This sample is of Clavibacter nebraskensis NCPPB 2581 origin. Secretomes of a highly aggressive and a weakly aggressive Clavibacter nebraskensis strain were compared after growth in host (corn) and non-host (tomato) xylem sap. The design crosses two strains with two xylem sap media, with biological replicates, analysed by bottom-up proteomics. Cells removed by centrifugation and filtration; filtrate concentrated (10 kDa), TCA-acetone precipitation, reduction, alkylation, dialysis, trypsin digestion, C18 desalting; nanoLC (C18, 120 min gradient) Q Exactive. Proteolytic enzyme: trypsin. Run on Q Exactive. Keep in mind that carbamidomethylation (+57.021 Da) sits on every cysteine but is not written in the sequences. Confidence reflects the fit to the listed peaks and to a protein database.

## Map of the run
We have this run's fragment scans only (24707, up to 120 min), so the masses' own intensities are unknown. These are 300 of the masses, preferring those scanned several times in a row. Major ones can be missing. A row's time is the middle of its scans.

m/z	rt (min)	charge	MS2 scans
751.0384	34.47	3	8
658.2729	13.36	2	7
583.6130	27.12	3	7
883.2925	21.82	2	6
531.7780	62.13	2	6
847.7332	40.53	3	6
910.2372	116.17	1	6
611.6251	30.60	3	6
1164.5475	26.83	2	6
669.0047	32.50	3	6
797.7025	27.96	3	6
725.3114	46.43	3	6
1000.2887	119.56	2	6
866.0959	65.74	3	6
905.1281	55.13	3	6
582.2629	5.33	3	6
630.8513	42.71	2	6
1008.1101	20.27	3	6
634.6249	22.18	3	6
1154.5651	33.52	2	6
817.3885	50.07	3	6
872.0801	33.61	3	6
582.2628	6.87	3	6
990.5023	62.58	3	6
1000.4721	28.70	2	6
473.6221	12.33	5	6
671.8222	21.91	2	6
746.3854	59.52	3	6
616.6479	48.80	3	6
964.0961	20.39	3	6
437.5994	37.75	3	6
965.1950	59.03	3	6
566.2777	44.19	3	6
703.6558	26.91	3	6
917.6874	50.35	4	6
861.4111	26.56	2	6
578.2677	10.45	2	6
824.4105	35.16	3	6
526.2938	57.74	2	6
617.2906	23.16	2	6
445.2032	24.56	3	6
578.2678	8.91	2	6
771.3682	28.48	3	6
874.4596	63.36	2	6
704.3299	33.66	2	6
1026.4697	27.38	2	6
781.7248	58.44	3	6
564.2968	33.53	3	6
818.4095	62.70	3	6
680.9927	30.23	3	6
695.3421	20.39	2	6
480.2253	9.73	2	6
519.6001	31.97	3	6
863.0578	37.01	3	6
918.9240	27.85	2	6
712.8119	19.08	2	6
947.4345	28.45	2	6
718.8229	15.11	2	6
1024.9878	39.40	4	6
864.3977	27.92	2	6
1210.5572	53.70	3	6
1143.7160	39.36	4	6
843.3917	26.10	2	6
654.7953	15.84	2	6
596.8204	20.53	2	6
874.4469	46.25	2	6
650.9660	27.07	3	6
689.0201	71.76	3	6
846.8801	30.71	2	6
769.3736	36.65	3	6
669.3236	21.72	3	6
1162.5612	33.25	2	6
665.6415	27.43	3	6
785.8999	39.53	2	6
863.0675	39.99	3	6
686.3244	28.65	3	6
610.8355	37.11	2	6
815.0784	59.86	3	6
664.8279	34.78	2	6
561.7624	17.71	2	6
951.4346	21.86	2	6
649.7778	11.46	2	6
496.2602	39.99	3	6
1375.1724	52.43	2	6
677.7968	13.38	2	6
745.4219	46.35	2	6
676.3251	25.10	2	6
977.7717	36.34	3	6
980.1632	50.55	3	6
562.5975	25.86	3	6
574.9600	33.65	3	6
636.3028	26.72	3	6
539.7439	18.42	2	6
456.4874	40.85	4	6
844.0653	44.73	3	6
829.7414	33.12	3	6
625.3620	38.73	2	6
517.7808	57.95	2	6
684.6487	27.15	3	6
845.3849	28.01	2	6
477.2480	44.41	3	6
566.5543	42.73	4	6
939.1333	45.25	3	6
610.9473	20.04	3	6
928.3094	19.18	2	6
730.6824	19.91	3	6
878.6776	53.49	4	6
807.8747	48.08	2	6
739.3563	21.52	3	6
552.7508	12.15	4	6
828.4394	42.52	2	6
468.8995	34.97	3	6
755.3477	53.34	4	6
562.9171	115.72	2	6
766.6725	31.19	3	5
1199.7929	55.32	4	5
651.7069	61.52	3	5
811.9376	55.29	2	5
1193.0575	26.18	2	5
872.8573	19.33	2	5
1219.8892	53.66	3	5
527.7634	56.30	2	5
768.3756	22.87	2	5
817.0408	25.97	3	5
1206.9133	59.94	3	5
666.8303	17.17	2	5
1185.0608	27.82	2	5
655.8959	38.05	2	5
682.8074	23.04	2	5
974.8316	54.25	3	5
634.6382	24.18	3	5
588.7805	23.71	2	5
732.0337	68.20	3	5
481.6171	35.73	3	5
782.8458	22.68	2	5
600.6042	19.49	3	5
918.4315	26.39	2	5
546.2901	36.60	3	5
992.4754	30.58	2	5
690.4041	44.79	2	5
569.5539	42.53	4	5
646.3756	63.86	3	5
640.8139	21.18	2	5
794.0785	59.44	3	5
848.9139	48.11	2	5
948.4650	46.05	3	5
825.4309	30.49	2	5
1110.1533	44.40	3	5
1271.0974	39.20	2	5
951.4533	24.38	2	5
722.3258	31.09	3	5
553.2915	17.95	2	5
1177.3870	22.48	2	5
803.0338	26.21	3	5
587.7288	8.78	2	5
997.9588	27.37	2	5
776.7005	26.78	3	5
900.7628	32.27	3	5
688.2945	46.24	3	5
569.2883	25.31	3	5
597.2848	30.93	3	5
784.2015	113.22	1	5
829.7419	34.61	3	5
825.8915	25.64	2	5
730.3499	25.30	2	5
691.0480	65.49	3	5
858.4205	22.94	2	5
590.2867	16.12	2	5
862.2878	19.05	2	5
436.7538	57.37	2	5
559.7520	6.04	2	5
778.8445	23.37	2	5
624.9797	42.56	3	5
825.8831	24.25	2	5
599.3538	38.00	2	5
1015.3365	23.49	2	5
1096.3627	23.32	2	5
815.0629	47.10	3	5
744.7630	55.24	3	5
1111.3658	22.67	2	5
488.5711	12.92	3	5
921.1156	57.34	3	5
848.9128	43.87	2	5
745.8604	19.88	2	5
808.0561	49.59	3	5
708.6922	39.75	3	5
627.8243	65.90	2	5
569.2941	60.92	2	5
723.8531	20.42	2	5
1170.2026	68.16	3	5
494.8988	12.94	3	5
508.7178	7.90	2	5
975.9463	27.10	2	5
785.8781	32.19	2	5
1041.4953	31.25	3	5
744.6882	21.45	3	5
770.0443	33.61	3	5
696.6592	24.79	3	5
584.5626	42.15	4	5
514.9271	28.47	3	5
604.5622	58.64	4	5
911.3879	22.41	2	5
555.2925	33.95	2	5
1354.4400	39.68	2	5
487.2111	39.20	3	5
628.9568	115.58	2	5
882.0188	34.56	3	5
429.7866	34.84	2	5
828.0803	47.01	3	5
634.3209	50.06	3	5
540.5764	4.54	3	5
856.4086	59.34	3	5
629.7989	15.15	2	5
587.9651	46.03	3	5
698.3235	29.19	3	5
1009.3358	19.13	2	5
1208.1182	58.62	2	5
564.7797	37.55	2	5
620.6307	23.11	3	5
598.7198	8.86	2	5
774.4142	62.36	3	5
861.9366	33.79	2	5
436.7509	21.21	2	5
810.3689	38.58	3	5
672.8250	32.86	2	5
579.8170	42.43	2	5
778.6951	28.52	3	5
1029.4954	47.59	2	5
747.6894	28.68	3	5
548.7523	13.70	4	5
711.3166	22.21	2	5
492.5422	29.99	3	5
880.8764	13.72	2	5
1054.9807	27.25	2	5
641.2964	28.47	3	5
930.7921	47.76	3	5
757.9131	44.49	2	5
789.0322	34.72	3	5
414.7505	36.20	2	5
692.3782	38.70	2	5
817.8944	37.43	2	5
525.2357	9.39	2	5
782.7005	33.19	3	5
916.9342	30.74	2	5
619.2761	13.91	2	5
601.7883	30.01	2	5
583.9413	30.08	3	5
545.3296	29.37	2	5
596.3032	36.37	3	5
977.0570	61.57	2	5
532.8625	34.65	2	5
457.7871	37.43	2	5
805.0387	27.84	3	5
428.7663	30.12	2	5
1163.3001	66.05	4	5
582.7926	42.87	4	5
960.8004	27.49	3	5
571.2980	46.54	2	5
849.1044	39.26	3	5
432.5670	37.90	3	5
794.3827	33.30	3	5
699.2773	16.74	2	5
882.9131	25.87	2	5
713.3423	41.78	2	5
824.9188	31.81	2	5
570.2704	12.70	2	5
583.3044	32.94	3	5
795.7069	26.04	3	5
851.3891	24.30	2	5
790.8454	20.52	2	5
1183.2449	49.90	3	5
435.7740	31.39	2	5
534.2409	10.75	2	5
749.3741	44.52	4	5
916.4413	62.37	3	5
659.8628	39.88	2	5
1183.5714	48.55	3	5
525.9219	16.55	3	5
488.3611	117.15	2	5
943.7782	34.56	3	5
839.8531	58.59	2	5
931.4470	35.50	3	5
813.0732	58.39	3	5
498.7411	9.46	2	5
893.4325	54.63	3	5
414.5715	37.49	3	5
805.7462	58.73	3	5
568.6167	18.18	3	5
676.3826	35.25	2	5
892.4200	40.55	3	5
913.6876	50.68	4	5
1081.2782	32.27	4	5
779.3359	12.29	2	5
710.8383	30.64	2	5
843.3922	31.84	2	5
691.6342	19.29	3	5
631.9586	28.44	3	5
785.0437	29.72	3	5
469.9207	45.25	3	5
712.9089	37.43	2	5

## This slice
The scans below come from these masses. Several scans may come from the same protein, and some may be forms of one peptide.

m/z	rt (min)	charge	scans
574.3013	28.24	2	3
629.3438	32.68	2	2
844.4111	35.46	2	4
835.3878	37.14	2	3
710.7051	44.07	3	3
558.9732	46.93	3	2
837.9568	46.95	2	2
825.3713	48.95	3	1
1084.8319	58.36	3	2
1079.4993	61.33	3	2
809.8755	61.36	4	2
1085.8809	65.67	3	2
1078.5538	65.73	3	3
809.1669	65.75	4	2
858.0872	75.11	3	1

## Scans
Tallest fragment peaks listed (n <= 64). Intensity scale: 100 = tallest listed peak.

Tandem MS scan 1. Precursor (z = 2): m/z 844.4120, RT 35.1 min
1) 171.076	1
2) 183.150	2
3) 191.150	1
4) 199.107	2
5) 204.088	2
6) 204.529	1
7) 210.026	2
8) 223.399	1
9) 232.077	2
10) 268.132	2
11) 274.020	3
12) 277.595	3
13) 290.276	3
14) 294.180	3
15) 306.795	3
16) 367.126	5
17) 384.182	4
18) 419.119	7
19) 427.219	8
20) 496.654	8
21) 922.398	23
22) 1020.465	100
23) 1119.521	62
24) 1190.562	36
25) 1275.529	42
Fragment annotation: 1020.465: y9, 1119.521: y10, 1190.562: y11, 427.219: b4, 294.180: b3-H2O, 199.107: b2
Best hit: TPIDAAVVDTTDEQGR, highly likely
Protein: Secreted 5'-nucleotidase (CMN_01095, A0AAI8ZHI1)

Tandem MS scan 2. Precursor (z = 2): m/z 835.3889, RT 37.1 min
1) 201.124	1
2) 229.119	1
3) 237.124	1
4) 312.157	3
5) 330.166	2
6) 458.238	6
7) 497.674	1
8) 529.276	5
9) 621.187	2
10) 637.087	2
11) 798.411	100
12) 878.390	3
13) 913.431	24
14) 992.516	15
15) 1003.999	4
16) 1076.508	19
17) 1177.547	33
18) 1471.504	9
Fragment annotation: 798.411: y8, 1177.547: y11, 913.431: y9, 1076.508: y10, 458.238: y4, 529.276: y5, 312.157: b3-H2O, 330.166: b3, 229.119: b2, 201.124: a2
Best hit: DLTYTYDPTAAPGER, almost certain
Protein: Secreted 5'-nucleotidase (CMN_01095, A0AAI8ZHI1)

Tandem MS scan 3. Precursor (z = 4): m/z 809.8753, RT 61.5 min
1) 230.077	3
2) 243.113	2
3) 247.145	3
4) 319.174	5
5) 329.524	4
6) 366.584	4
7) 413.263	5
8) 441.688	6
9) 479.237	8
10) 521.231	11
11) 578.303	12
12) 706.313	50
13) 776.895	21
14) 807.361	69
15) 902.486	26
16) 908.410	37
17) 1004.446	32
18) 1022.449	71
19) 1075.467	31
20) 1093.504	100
Fragment annotation: 1022.449: y10, 807.361: y8, 706.313: y7, 908.410: y9, 1004.446: y10-H2O, 578.303: b5, 521.231: y5, 479.237: b4, 319.174: y3, 247.145: b2, 230.077: int DN
Best hit: VFTMVANSFLAEGGDNFTELANTTGQSDSGR, highly likely
Protein: Secreted 5'-nucleotidase (CMN_01095, A0AAI8ZHI1)

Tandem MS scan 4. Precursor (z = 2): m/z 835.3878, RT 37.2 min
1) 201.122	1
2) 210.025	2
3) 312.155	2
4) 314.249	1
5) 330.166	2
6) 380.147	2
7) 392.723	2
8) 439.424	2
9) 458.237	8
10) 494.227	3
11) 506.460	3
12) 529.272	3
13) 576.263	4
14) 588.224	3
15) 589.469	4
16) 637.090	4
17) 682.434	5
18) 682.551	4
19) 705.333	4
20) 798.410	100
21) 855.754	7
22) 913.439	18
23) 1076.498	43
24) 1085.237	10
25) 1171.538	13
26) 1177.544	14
Same precursor as scan 2 and at about the same time. Shared peaks include scan 2's b3, y4, y5, y8, y9, y10 and y11.
Fragment annotation: 798.410: y8, 1076.498: y10, 913.439: y9, 1177.544: y11, 458.237: y4, 576.263: b5-H2O, 529.272: y5, 330.166: b3, 312.155: b3-H2O, 380.147: int TYD, 201.122: a2
Best hit: DLTYTYDPTAAPGER, almost certain
Protein: Secreted 5'-nucleotidase (CMN_01095, A0AAI8ZHI1)

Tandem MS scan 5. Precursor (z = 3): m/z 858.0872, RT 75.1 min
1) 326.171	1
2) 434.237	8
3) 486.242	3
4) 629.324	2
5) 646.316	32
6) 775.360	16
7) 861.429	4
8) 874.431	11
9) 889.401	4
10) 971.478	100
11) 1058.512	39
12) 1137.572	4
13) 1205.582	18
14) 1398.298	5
Fragment annotation: 971.478: y9, 1058.512: y10, 646.316: y6, 1205.582: y11, 775.360: y7, 874.431: y8, 434.237: y4, 1137.572: b10, 861.429: b8, 486.242: y9^2, 629.324: b6-H2O, 326.171: int PVE
Best hit: VDLTAFVDYITEFSPVEPDSATR, highly likely
Protein: Secreted 5'-nucleotidase (CMN_01095, A0AAI8ZHI1)

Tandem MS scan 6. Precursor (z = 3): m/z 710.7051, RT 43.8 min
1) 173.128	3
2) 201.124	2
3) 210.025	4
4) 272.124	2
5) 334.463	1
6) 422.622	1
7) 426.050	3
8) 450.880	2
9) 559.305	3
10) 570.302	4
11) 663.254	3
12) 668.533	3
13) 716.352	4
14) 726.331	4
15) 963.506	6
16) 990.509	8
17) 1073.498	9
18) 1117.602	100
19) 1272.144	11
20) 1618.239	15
Fragment annotation: 1117.602: y10, 559.305: y10^2, 173.128: a2, 201.124: b2
Best hit: TVLEQQWQPEGSSRPFLK, about even
Protein: Secreted 5'-nucleotidase (CMN_01095, A0AAI8ZHI1), if the peptide is right

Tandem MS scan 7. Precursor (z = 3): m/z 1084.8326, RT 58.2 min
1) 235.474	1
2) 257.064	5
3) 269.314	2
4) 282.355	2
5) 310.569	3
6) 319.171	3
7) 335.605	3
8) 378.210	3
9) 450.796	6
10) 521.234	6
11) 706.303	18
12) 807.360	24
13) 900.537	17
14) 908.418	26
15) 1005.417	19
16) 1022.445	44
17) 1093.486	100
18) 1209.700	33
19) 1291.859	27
Compared with scan 3, this peptide measures about 16.00 Da heavier. Shared peaks include scan 3's y3, y5, y7, y8, y9 and y10.
Fragment annotation: 1093.486: y11, 1022.445: y10, 908.418: y9, 807.360: y8, 1005.417: y10-NH3, 706.303: y7, 521.234: y5, 319.171: y3
Best hit: VFTM[Oxidation]VANSFLAEGGDNFTELANTTGQSDSGR, about even
Protein: Secreted 5'-nucleotidase (CMN_01095, A0AAI8ZHI1), if the peptide is right

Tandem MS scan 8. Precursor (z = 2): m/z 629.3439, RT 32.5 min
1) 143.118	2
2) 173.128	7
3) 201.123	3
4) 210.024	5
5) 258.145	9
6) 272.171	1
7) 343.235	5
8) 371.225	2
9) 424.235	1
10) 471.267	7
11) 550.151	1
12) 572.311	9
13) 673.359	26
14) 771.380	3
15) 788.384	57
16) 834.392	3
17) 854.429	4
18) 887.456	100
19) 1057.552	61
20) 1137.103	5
Fragment annotation: 887.456: y9, 1057.552: y11, 788.384: y8, 673.359: y7, 572.311: y6, 258.145: b3, 173.128: a2, 471.267: y5, 343.235: a4, 201.123: b2, 371.225: b4, 272.171: y2
Best hit: SIGIVDTTGAAPR, almost certain
Protein: Secreted 5'-nucleotidase (CMN_01095, A0AAI8ZHI1)

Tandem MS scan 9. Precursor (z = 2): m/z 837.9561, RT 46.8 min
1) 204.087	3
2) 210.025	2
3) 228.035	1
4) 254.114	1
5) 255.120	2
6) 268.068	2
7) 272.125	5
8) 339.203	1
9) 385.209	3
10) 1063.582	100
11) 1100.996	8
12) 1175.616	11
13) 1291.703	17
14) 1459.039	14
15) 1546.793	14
Fragment annotation: 1063.582: y10, 272.125: b3, 385.209: b4, 254.114: b3-H2O
Best hit: EAAIVQPFANTLTTAK, about even
Protein: Secreted 5'-nucleotidase (CMN_01095, A0AAI8ZHI1), if the peptide is right

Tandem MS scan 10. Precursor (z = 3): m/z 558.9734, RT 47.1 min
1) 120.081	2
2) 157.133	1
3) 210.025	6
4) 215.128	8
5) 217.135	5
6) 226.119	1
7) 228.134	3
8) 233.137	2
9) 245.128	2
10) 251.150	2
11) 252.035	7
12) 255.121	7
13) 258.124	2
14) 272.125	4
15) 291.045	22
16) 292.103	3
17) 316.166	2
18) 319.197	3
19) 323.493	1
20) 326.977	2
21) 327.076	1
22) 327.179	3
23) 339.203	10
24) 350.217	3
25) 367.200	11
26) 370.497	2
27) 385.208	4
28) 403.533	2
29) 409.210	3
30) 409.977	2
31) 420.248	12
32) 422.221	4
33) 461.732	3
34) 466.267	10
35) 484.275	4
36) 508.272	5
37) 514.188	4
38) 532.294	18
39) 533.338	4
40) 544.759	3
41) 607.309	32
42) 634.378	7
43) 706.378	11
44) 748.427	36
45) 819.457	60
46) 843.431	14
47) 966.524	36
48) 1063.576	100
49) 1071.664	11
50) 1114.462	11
Fragment annotation: 1063.576: y10, 819.457: y8, 748.427: y7, 966.524: y9, 532.294: y10^2, 420.248: y4, 367.200: b4-H2O, 466.267: b5-H2O, 634.378: y6, 217.135: int PF-CO, 484.275: b5, 385.208: b4, 533.338: y5, 272.125: b3, 228.134: int VQ, 319.197: y3, 245.128: int PF, 316.166: int PFA, 120.081: immonium F, 226.119: int QP
Best hit: EAAIVQPFANTLTTAK, almost certain
Protein: Secreted 5'-nucleotidase (CMN_01095, A0AAI8ZHI1)

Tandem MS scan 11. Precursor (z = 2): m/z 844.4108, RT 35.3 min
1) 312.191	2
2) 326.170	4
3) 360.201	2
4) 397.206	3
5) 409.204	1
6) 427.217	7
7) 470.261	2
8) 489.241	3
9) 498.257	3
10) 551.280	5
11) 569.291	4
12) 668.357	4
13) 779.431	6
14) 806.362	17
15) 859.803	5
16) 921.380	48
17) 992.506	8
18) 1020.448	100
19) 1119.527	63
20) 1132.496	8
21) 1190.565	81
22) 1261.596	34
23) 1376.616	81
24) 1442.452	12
The same precursor as scan 1 and at about the same time. The peaks in common include that scan's b4, y9, y10 and y11.
Fragment annotation: 1020.448: y9, 1190.565: y11, 1376.616: y13, 1119.527: y10, 921.380: y8, 1261.596: y12, 806.362: y7, 427.217: b4, 551.280: b6-H2O, 326.170: int PID, 569.291: b6, 668.357: b7, 489.241: y4, 498.257: b5, 397.206: int PIDA, 360.201: y3, 470.261: a5, 312.191: b3, 409.204: b4-H2O
Best hit: TPIDAAVVDTTDEQGR, almost certain
Protein: Secreted 5'-nucleotidase (CMN_01095, A0AAI8ZHI1)

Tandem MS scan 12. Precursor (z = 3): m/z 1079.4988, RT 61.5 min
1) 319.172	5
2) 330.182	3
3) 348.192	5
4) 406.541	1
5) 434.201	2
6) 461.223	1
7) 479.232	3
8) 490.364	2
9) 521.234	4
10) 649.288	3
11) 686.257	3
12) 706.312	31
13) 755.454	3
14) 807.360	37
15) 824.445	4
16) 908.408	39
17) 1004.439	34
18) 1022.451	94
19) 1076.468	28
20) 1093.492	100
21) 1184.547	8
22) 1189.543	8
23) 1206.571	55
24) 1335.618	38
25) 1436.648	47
The same neutral mass as scan 3, in a different charge state and at about the same time. The peaks in common include that scan's b4, y3, y5, y7, y8, y9 and y10.
Fragment annotation: 1093.492: y11, 1022.451: y10, 1206.571: y12, 1436.648: y14, 908.408: y9, 1335.618: y13, 807.360: y8, 1004.439: y10-H2O, 706.312: y7, 1076.468: y11-NH3, 1189.543: y12-NH3, 319.172: y3, 348.192: b3, 521.234: y5, 479.232: b4, 330.182: b3-H2O, 649.288: y6, 434.201: y4, 461.223: b4-H2O
Best hit: VFTMVANSFLAEGGDNFTELANTTGQSDSGR, highly likely
Protein: Secreted 5'-nucleotidase (CMN_01095, A0AAI8ZHI1)

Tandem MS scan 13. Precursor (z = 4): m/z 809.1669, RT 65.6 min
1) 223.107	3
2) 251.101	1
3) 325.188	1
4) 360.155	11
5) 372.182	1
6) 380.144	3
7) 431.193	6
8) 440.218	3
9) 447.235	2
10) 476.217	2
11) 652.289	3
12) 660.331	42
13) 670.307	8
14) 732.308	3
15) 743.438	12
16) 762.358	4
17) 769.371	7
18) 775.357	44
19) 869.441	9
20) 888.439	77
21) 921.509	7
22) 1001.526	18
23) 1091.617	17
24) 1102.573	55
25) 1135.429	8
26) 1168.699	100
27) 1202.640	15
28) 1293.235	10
Fragment annotation: 888.439: y8, 1102.573: y10, 775.357: y7, 660.331: y6, 1001.526: y9, 670.307: int PVQDTE, 762.358: b7-H2O, 223.107: a2, 380.144: b3, 325.188: int PVQ, 251.101: b2
Best hit: SYELSSLLVSNAPVQDTEVVTLIDGEEVAR, about even
Protein: Secreted 5'-nucleotidase (CMN_01095, A0AAI8ZHI1), if the peptide is right

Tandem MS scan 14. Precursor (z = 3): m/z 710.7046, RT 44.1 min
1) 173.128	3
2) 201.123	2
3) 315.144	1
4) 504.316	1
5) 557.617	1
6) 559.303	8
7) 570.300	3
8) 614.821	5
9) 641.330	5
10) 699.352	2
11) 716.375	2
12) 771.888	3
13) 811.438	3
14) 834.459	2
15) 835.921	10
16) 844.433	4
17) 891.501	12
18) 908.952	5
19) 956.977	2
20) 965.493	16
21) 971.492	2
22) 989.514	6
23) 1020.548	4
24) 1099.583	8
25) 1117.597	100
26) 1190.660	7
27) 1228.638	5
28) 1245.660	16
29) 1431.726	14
Fragment annotation: 1117.597: y10, 1245.660: y11, 965.493: y16^2, 1431.726: y12, 891.501: y8, 835.921: y14-NH3^2, 559.303: y10^2, 1099.583: y10-H2O, 1228.638: y11-NH3, 614.821: y11-NH3^2, 908.952: y15^2, 1020.548: y9, 844.433: y14^2, 771.888: y13-NH3^2, 173.128: a2, 956.977: y16-NH3^2, 716.375: y12^2, 201.123: b2, 315.144: int QW, 504.316: y4
Best hit: TVLEQQWQPEGSSRPFLK, almost certain
Protein: Secreted 5'-nucleotidase (CMN_01095, A0AAI8ZHI1)

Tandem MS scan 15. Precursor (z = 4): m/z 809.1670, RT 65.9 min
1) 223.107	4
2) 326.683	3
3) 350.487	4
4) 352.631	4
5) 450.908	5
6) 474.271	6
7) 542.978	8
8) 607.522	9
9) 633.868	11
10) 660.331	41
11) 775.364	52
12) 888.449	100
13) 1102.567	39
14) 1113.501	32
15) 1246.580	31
Fragment annotation: 888.449: y8, 775.364: y7, 660.331: y6, 474.271: y4, 223.107: a2
Best hit: SYELSSLLVSNAPVQDTEVVTLIDGEEVAR, about even
Protein: Secreted 5'-nucleotidase (CMN_01095, A0AAI8ZHI1), if the peptide is right

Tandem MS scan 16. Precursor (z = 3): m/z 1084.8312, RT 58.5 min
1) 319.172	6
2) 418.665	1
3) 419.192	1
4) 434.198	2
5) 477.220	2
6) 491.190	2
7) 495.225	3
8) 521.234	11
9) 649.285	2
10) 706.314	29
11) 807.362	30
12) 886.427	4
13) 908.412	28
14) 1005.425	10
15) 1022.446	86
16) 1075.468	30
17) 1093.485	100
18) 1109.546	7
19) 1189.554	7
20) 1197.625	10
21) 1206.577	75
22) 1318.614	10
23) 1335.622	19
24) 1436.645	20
Relative to scan 12, the neutral mass is about 16.00 Da heavier. The peaks in common include scan 12's y7, y8, y9, y10, y11, y12, y13 and y14. Shifted by that mass: that scan's b4 to 495.225.
Fragment annotation: 1093.485: y11, 1022.446: y10, 1206.577: y12, 807.362: y8, 1075.468: y11-H2O, 706.314: y7, 908.412: y9, 1436.645: y14, 1335.622: y13, 521.234: y5, 1005.425: y10-NH3, 1189.554: y12-NH3, 1109.546: b10-NH3, 319.172: y3, 495.225: b4, 649.285: y6, 434.198: y4, 477.220: b4-H2O
Best hit: VFTM[Oxidation]VANSFLAEGGDNFTELANTTGQSDSGR, highly likely
Protein: Secreted 5'-nucleotidase (CMN_01095, A0AAI8ZHI1)

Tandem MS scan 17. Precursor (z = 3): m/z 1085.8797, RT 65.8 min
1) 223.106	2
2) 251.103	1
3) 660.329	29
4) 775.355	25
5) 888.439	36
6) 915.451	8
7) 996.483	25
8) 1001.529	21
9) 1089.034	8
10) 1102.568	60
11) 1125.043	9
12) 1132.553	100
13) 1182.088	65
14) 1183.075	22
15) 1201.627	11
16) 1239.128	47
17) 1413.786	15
Fragment annotation: 1132.553: y21^2, 1182.088: y22^2, 1102.568: y10, 888.439: y8, 660.329: y6, 775.355: y7, 996.483: y18^2, 1001.529: y9, 1201.627: y11, 1089.034: y20^2, 223.106: a2, 251.103: b2
Best hit: SYELSSLLVSNAPVQDTEVVTLIDGEEVAR with a sodium ion in place of a proton (+21.982 Da) (unlocalised), about even
Protein: Secreted 5'-nucleotidase (CMN_01095, A0AAI8ZHI1), if the peptide is right

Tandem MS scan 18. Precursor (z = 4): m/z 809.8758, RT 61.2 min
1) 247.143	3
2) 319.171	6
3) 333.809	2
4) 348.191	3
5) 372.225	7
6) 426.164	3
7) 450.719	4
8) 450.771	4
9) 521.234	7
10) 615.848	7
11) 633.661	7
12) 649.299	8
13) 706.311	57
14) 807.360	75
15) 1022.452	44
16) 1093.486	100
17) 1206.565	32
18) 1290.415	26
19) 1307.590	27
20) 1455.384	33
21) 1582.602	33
Same neutral mass as scan 12, in a different charge state and at about the same time. Recurring here: that scan's y3, y5, y6, y7, y8, y10, y11 and y12.
Fragment annotation: 1093.486: y11, 807.360: y8, 706.311: y7, 1022.452: y10, 1206.565: y12, 649.299: y6, 521.234: y5, 319.171: y3, 348.191: b3, 247.143: b2
Best hit: VFTMVANSFLAEGGDNFTELANTTGQSDSGR, highly likely
Protein: Secreted 5'-nucleotidase (CMN_01095, A0AAI8ZHI1)

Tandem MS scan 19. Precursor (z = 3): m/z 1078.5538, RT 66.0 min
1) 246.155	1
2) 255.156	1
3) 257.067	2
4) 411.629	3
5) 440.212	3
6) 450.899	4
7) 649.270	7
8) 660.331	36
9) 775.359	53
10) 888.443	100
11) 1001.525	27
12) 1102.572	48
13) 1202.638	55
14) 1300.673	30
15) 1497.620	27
Fragment annotation: 888.443: y8, 775.359: y7, 1102.572: y10, 660.331: y6, 1001.525: y9, 440.212: int PVQD, 246.155: y2
Best hit: SYELSSLLVSNAPVQDTEVVTLIDGEEVAR, about even
Protein: Secreted 5'-nucleotidase (CMN_01095, A0AAI8ZHI1), if the peptide is right

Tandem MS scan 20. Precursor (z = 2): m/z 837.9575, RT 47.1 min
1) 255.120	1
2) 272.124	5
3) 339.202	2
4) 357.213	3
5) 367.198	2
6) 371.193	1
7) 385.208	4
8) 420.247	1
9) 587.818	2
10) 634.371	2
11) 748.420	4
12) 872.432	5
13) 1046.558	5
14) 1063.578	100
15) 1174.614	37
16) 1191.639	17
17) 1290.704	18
Same neutral mass as scan 10, in a different charge state and at about the same time. Recurring here: that scan's b3, b4, y4, y6, y7 and y10.
Fragment annotation: 1063.578: y10, 1174.614: y11-NH3, 1290.704: y12, 1191.639: y11, 1046.558: y10-NH3, 272.124: b3, 748.420: y7, 385.208: b4, 357.213: a4, 634.371: y6, 367.198: b4-H2O, 420.247: y4
Best hit: EAAIVQPFANTLTTAK, highly likely
Protein: Secreted 5'-nucleotidase (CMN_01095, A0AAI8ZHI1)

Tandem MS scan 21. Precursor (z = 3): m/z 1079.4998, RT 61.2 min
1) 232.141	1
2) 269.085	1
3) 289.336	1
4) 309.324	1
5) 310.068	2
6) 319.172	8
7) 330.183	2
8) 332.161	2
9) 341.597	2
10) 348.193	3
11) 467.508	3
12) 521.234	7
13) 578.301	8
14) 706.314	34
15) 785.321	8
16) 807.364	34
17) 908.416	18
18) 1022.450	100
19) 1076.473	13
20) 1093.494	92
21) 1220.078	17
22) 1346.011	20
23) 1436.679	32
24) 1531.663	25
Same precursor as scan 12 and at about the same time. The peaks in common include scan 12's y3, y5, y7, y8, y9, y10, y11 and y14.
Fragment annotation: 1022.450: y10, 1093.494: y11, 807.364: y8, 706.314: y7, 1436.679: y14, 908.416: y9, 1076.473: y11-NH3, 319.172: y3, 578.301: b5, 521.234: y5, 348.193: b3, 330.183: b3-H2O, 232.141: y2
Best hit: VFTMVANSFLAEGGDNFTELANTTGQSDSGR, highly likely
Protein: Secreted 5'-nucleotidase (CMN_01095, A0AAI8ZHI1)

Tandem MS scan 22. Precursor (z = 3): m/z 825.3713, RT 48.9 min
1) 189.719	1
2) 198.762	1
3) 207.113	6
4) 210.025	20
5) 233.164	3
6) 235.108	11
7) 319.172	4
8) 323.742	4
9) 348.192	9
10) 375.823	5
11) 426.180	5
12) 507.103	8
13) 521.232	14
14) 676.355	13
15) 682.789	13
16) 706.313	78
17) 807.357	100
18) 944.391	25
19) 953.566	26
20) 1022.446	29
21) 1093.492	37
Compared with scan 3, the neutral mass is about 762.38 Da lighter. Recurring here: scan 3's y3, y5, y7, y8 and y10.
Fragment annotation: 807.357: y8, 706.313: y7, 1093.492: y11, 1022.446: y10, 521.232: y5, 235.108: b2, 348.192: b3, 207.113: a2, 319.172: y3
Best hit: SFLAEGGDNFTELANTTGQSDSGR, highly likely
Protein: Secreted 5'-nucleotidase (CMN_01095, A0AAI8ZHI1)

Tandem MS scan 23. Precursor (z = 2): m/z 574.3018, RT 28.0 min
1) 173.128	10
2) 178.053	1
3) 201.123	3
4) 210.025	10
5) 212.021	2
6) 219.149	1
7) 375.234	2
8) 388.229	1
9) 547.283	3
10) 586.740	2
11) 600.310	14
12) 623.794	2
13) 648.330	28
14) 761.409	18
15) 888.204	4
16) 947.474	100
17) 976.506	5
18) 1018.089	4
Fragment annotation: 947.474: y9, 648.330: y6, 761.409: y7, 173.128: a2, 547.283: y5, 201.123: b2, 375.234: y3
Best hit: TVGEITGDVTR, almost certain
Protein: Secreted 5'-nucleotidase (CMN_01095, A0AAI8ZHI1)

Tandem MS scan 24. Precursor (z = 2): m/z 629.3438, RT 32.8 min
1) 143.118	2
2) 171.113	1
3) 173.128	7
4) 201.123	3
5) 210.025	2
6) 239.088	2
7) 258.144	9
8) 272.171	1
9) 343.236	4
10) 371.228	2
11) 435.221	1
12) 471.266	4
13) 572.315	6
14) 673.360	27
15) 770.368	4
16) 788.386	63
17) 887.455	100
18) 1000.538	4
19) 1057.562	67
Same precursor as scan 8 and at about the same time. Shared peaks include that scan's b4, y2, y5, y6, y7, y8, y9 and y11.
Fragment annotation: 887.455: y9, 1057.562: y11, 788.386: y8, 673.360: y7, 258.144: b3, 173.128: a2, 572.315: y6, 471.266: y5, 770.368: y8-H2O, 1000.538: y10, 201.123: b2, 371.228: b4, 143.118: int IG-CO, 272.171: y2, 171.113: int IG, 435.221: y9-H2O^2
Best hit: SIGIVDTTGAAPR, almost certain
Protein: Secreted 5'-nucleotidase (CMN_01095, A0AAI8ZHI1)

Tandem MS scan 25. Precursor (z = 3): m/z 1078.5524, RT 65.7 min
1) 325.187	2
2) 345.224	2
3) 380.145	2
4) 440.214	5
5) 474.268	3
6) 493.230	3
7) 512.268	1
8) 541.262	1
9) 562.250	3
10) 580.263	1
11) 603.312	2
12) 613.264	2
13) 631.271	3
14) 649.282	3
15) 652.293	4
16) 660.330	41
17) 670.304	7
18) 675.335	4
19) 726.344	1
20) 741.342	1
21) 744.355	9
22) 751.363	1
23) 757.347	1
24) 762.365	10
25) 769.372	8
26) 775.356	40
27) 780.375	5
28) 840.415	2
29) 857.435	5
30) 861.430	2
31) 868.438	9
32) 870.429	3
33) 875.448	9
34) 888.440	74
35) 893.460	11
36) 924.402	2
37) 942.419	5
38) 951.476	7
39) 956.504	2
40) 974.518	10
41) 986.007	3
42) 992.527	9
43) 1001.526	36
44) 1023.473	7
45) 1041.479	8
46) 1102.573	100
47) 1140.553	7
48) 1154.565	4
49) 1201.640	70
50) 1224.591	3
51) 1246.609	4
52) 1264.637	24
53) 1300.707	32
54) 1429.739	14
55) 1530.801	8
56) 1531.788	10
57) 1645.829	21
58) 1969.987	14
Fragment annotation: 1102.573: y10, 888.440: y8, 1201.640: y11, 660.330: y6, 775.356: y7, 1001.526: y9, 1300.707: y12, 1264.637: b12, 1645.829: y15, 1429.739: y13, 1969.987: y18, 893.460: b8, 974.518: b9-H2O, 762.365: b7-H2O, 992.527: b9, 875.448: b8-H2O, 1530.801: y14, 670.304: int PVQDTE, 780.375: b7, 440.214: int PVQD, 474.268: y4, 493.230: b4, 870.429: y8-H2O, 562.250: b5-H2O, 649.282: b6-H2O, 380.145: b3, 325.187: int PVQ, 603.312: y5, 345.224: y3, 580.263: b5, 757.347: y7-H2O, 541.262: int PVQDT
Best hit: SYELSSLLVSNAPVQDTEVVTLIDGEEVAR, almost certain
Protein: Secreted 5'-nucleotidase (CMN_01095, A0AAI8ZHI1)

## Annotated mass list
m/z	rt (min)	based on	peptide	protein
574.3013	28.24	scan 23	TVGEITGDVTR	Secreted 5'-nucleotidase (A0AAI8ZHI1)
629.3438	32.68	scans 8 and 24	SIGIVDTTGAAPR	Secreted 5'-nucleotidase (A0AAI8ZHI1)
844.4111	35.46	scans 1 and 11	TPIDAAVVDTTDEQGR	Secreted 5'-nucleotidase (A0AAI8ZHI1)
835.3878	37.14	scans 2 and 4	DLTYTYDPTAAPGER	Secreted 5'-nucleotidase (A0AAI8ZHI1)
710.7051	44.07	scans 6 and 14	TVLEQQWQPEGSSRPFLK	Secreted 5'-nucleotidase (A0AAI8ZHI1)
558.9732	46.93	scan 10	EAAIVQPFANTLTTAK	Secreted 5'-nucleotidase (A0AAI8ZHI1)
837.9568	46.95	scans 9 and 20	EAAIVQPFANTLTTAK	Secreted 5'-nucleotidase (A0AAI8ZHI1)
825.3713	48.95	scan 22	SFLAEGGDNFTELANTTGQSDSGR	Secreted 5'-nucleotidase (A0AAI8ZHI1)
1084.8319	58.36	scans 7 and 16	VFTM[Oxidation]VANSFLAEGGDNFTELANTTGQSDSGR	Secreted 5'-nucleotidase (A0AAI8ZHI1)
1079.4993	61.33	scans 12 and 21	VFTMVANSFLAEGGDNFTELANTTGQSDSGR	Secreted 5'-nucleotidase (A0AAI8ZHI1)
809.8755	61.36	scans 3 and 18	VFTMVANSFLAEGGDNFTELANTTGQSDSGR	Secreted 5'-nucleotidase (A0AAI8ZHI1)
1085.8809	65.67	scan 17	SYELSSLLVSNAPVQDTEVVTLIDGEEVAR with a sodium ion in place of a proton (+21.982 Da) (unlocalised) (only a guess)	Secreted 5'-nucleotidase (A0AAI8ZHI1), if the peptide is right
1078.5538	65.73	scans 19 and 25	SYELSSLLVSNAPVQDTEVVTLIDGEEVAR	Secreted 5'-nucleotidase (A0AAI8ZHI1)
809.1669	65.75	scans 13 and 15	SYELSSLLVSNAPVQDTEVVTLIDGEEVAR (uncertain)	Secreted 5'-nucleotidase (A0AAI8ZHI1), if the peptide is right
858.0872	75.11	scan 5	VDLTAFVDYITEFSPVEPDSATR	Secreted 5'-nucleotidase (A0AAI8ZHI1)

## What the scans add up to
- Scans 1, 2, 3, 4, 5, 8, 10, 11, 12, 14, 16, 18, 20, 21, 22, 23, 24 and 25: 10 peptides of Secreted 5'-nucleotidase (CMN_01095, A0AAI8ZHI1). These scans cover residues 352-362, 428-443, 451-468, 474-488, 504-570 and 576-621 of its 715 residues. Scans 6, 7, 9, 13, 15, 17 and 19 may belong here too.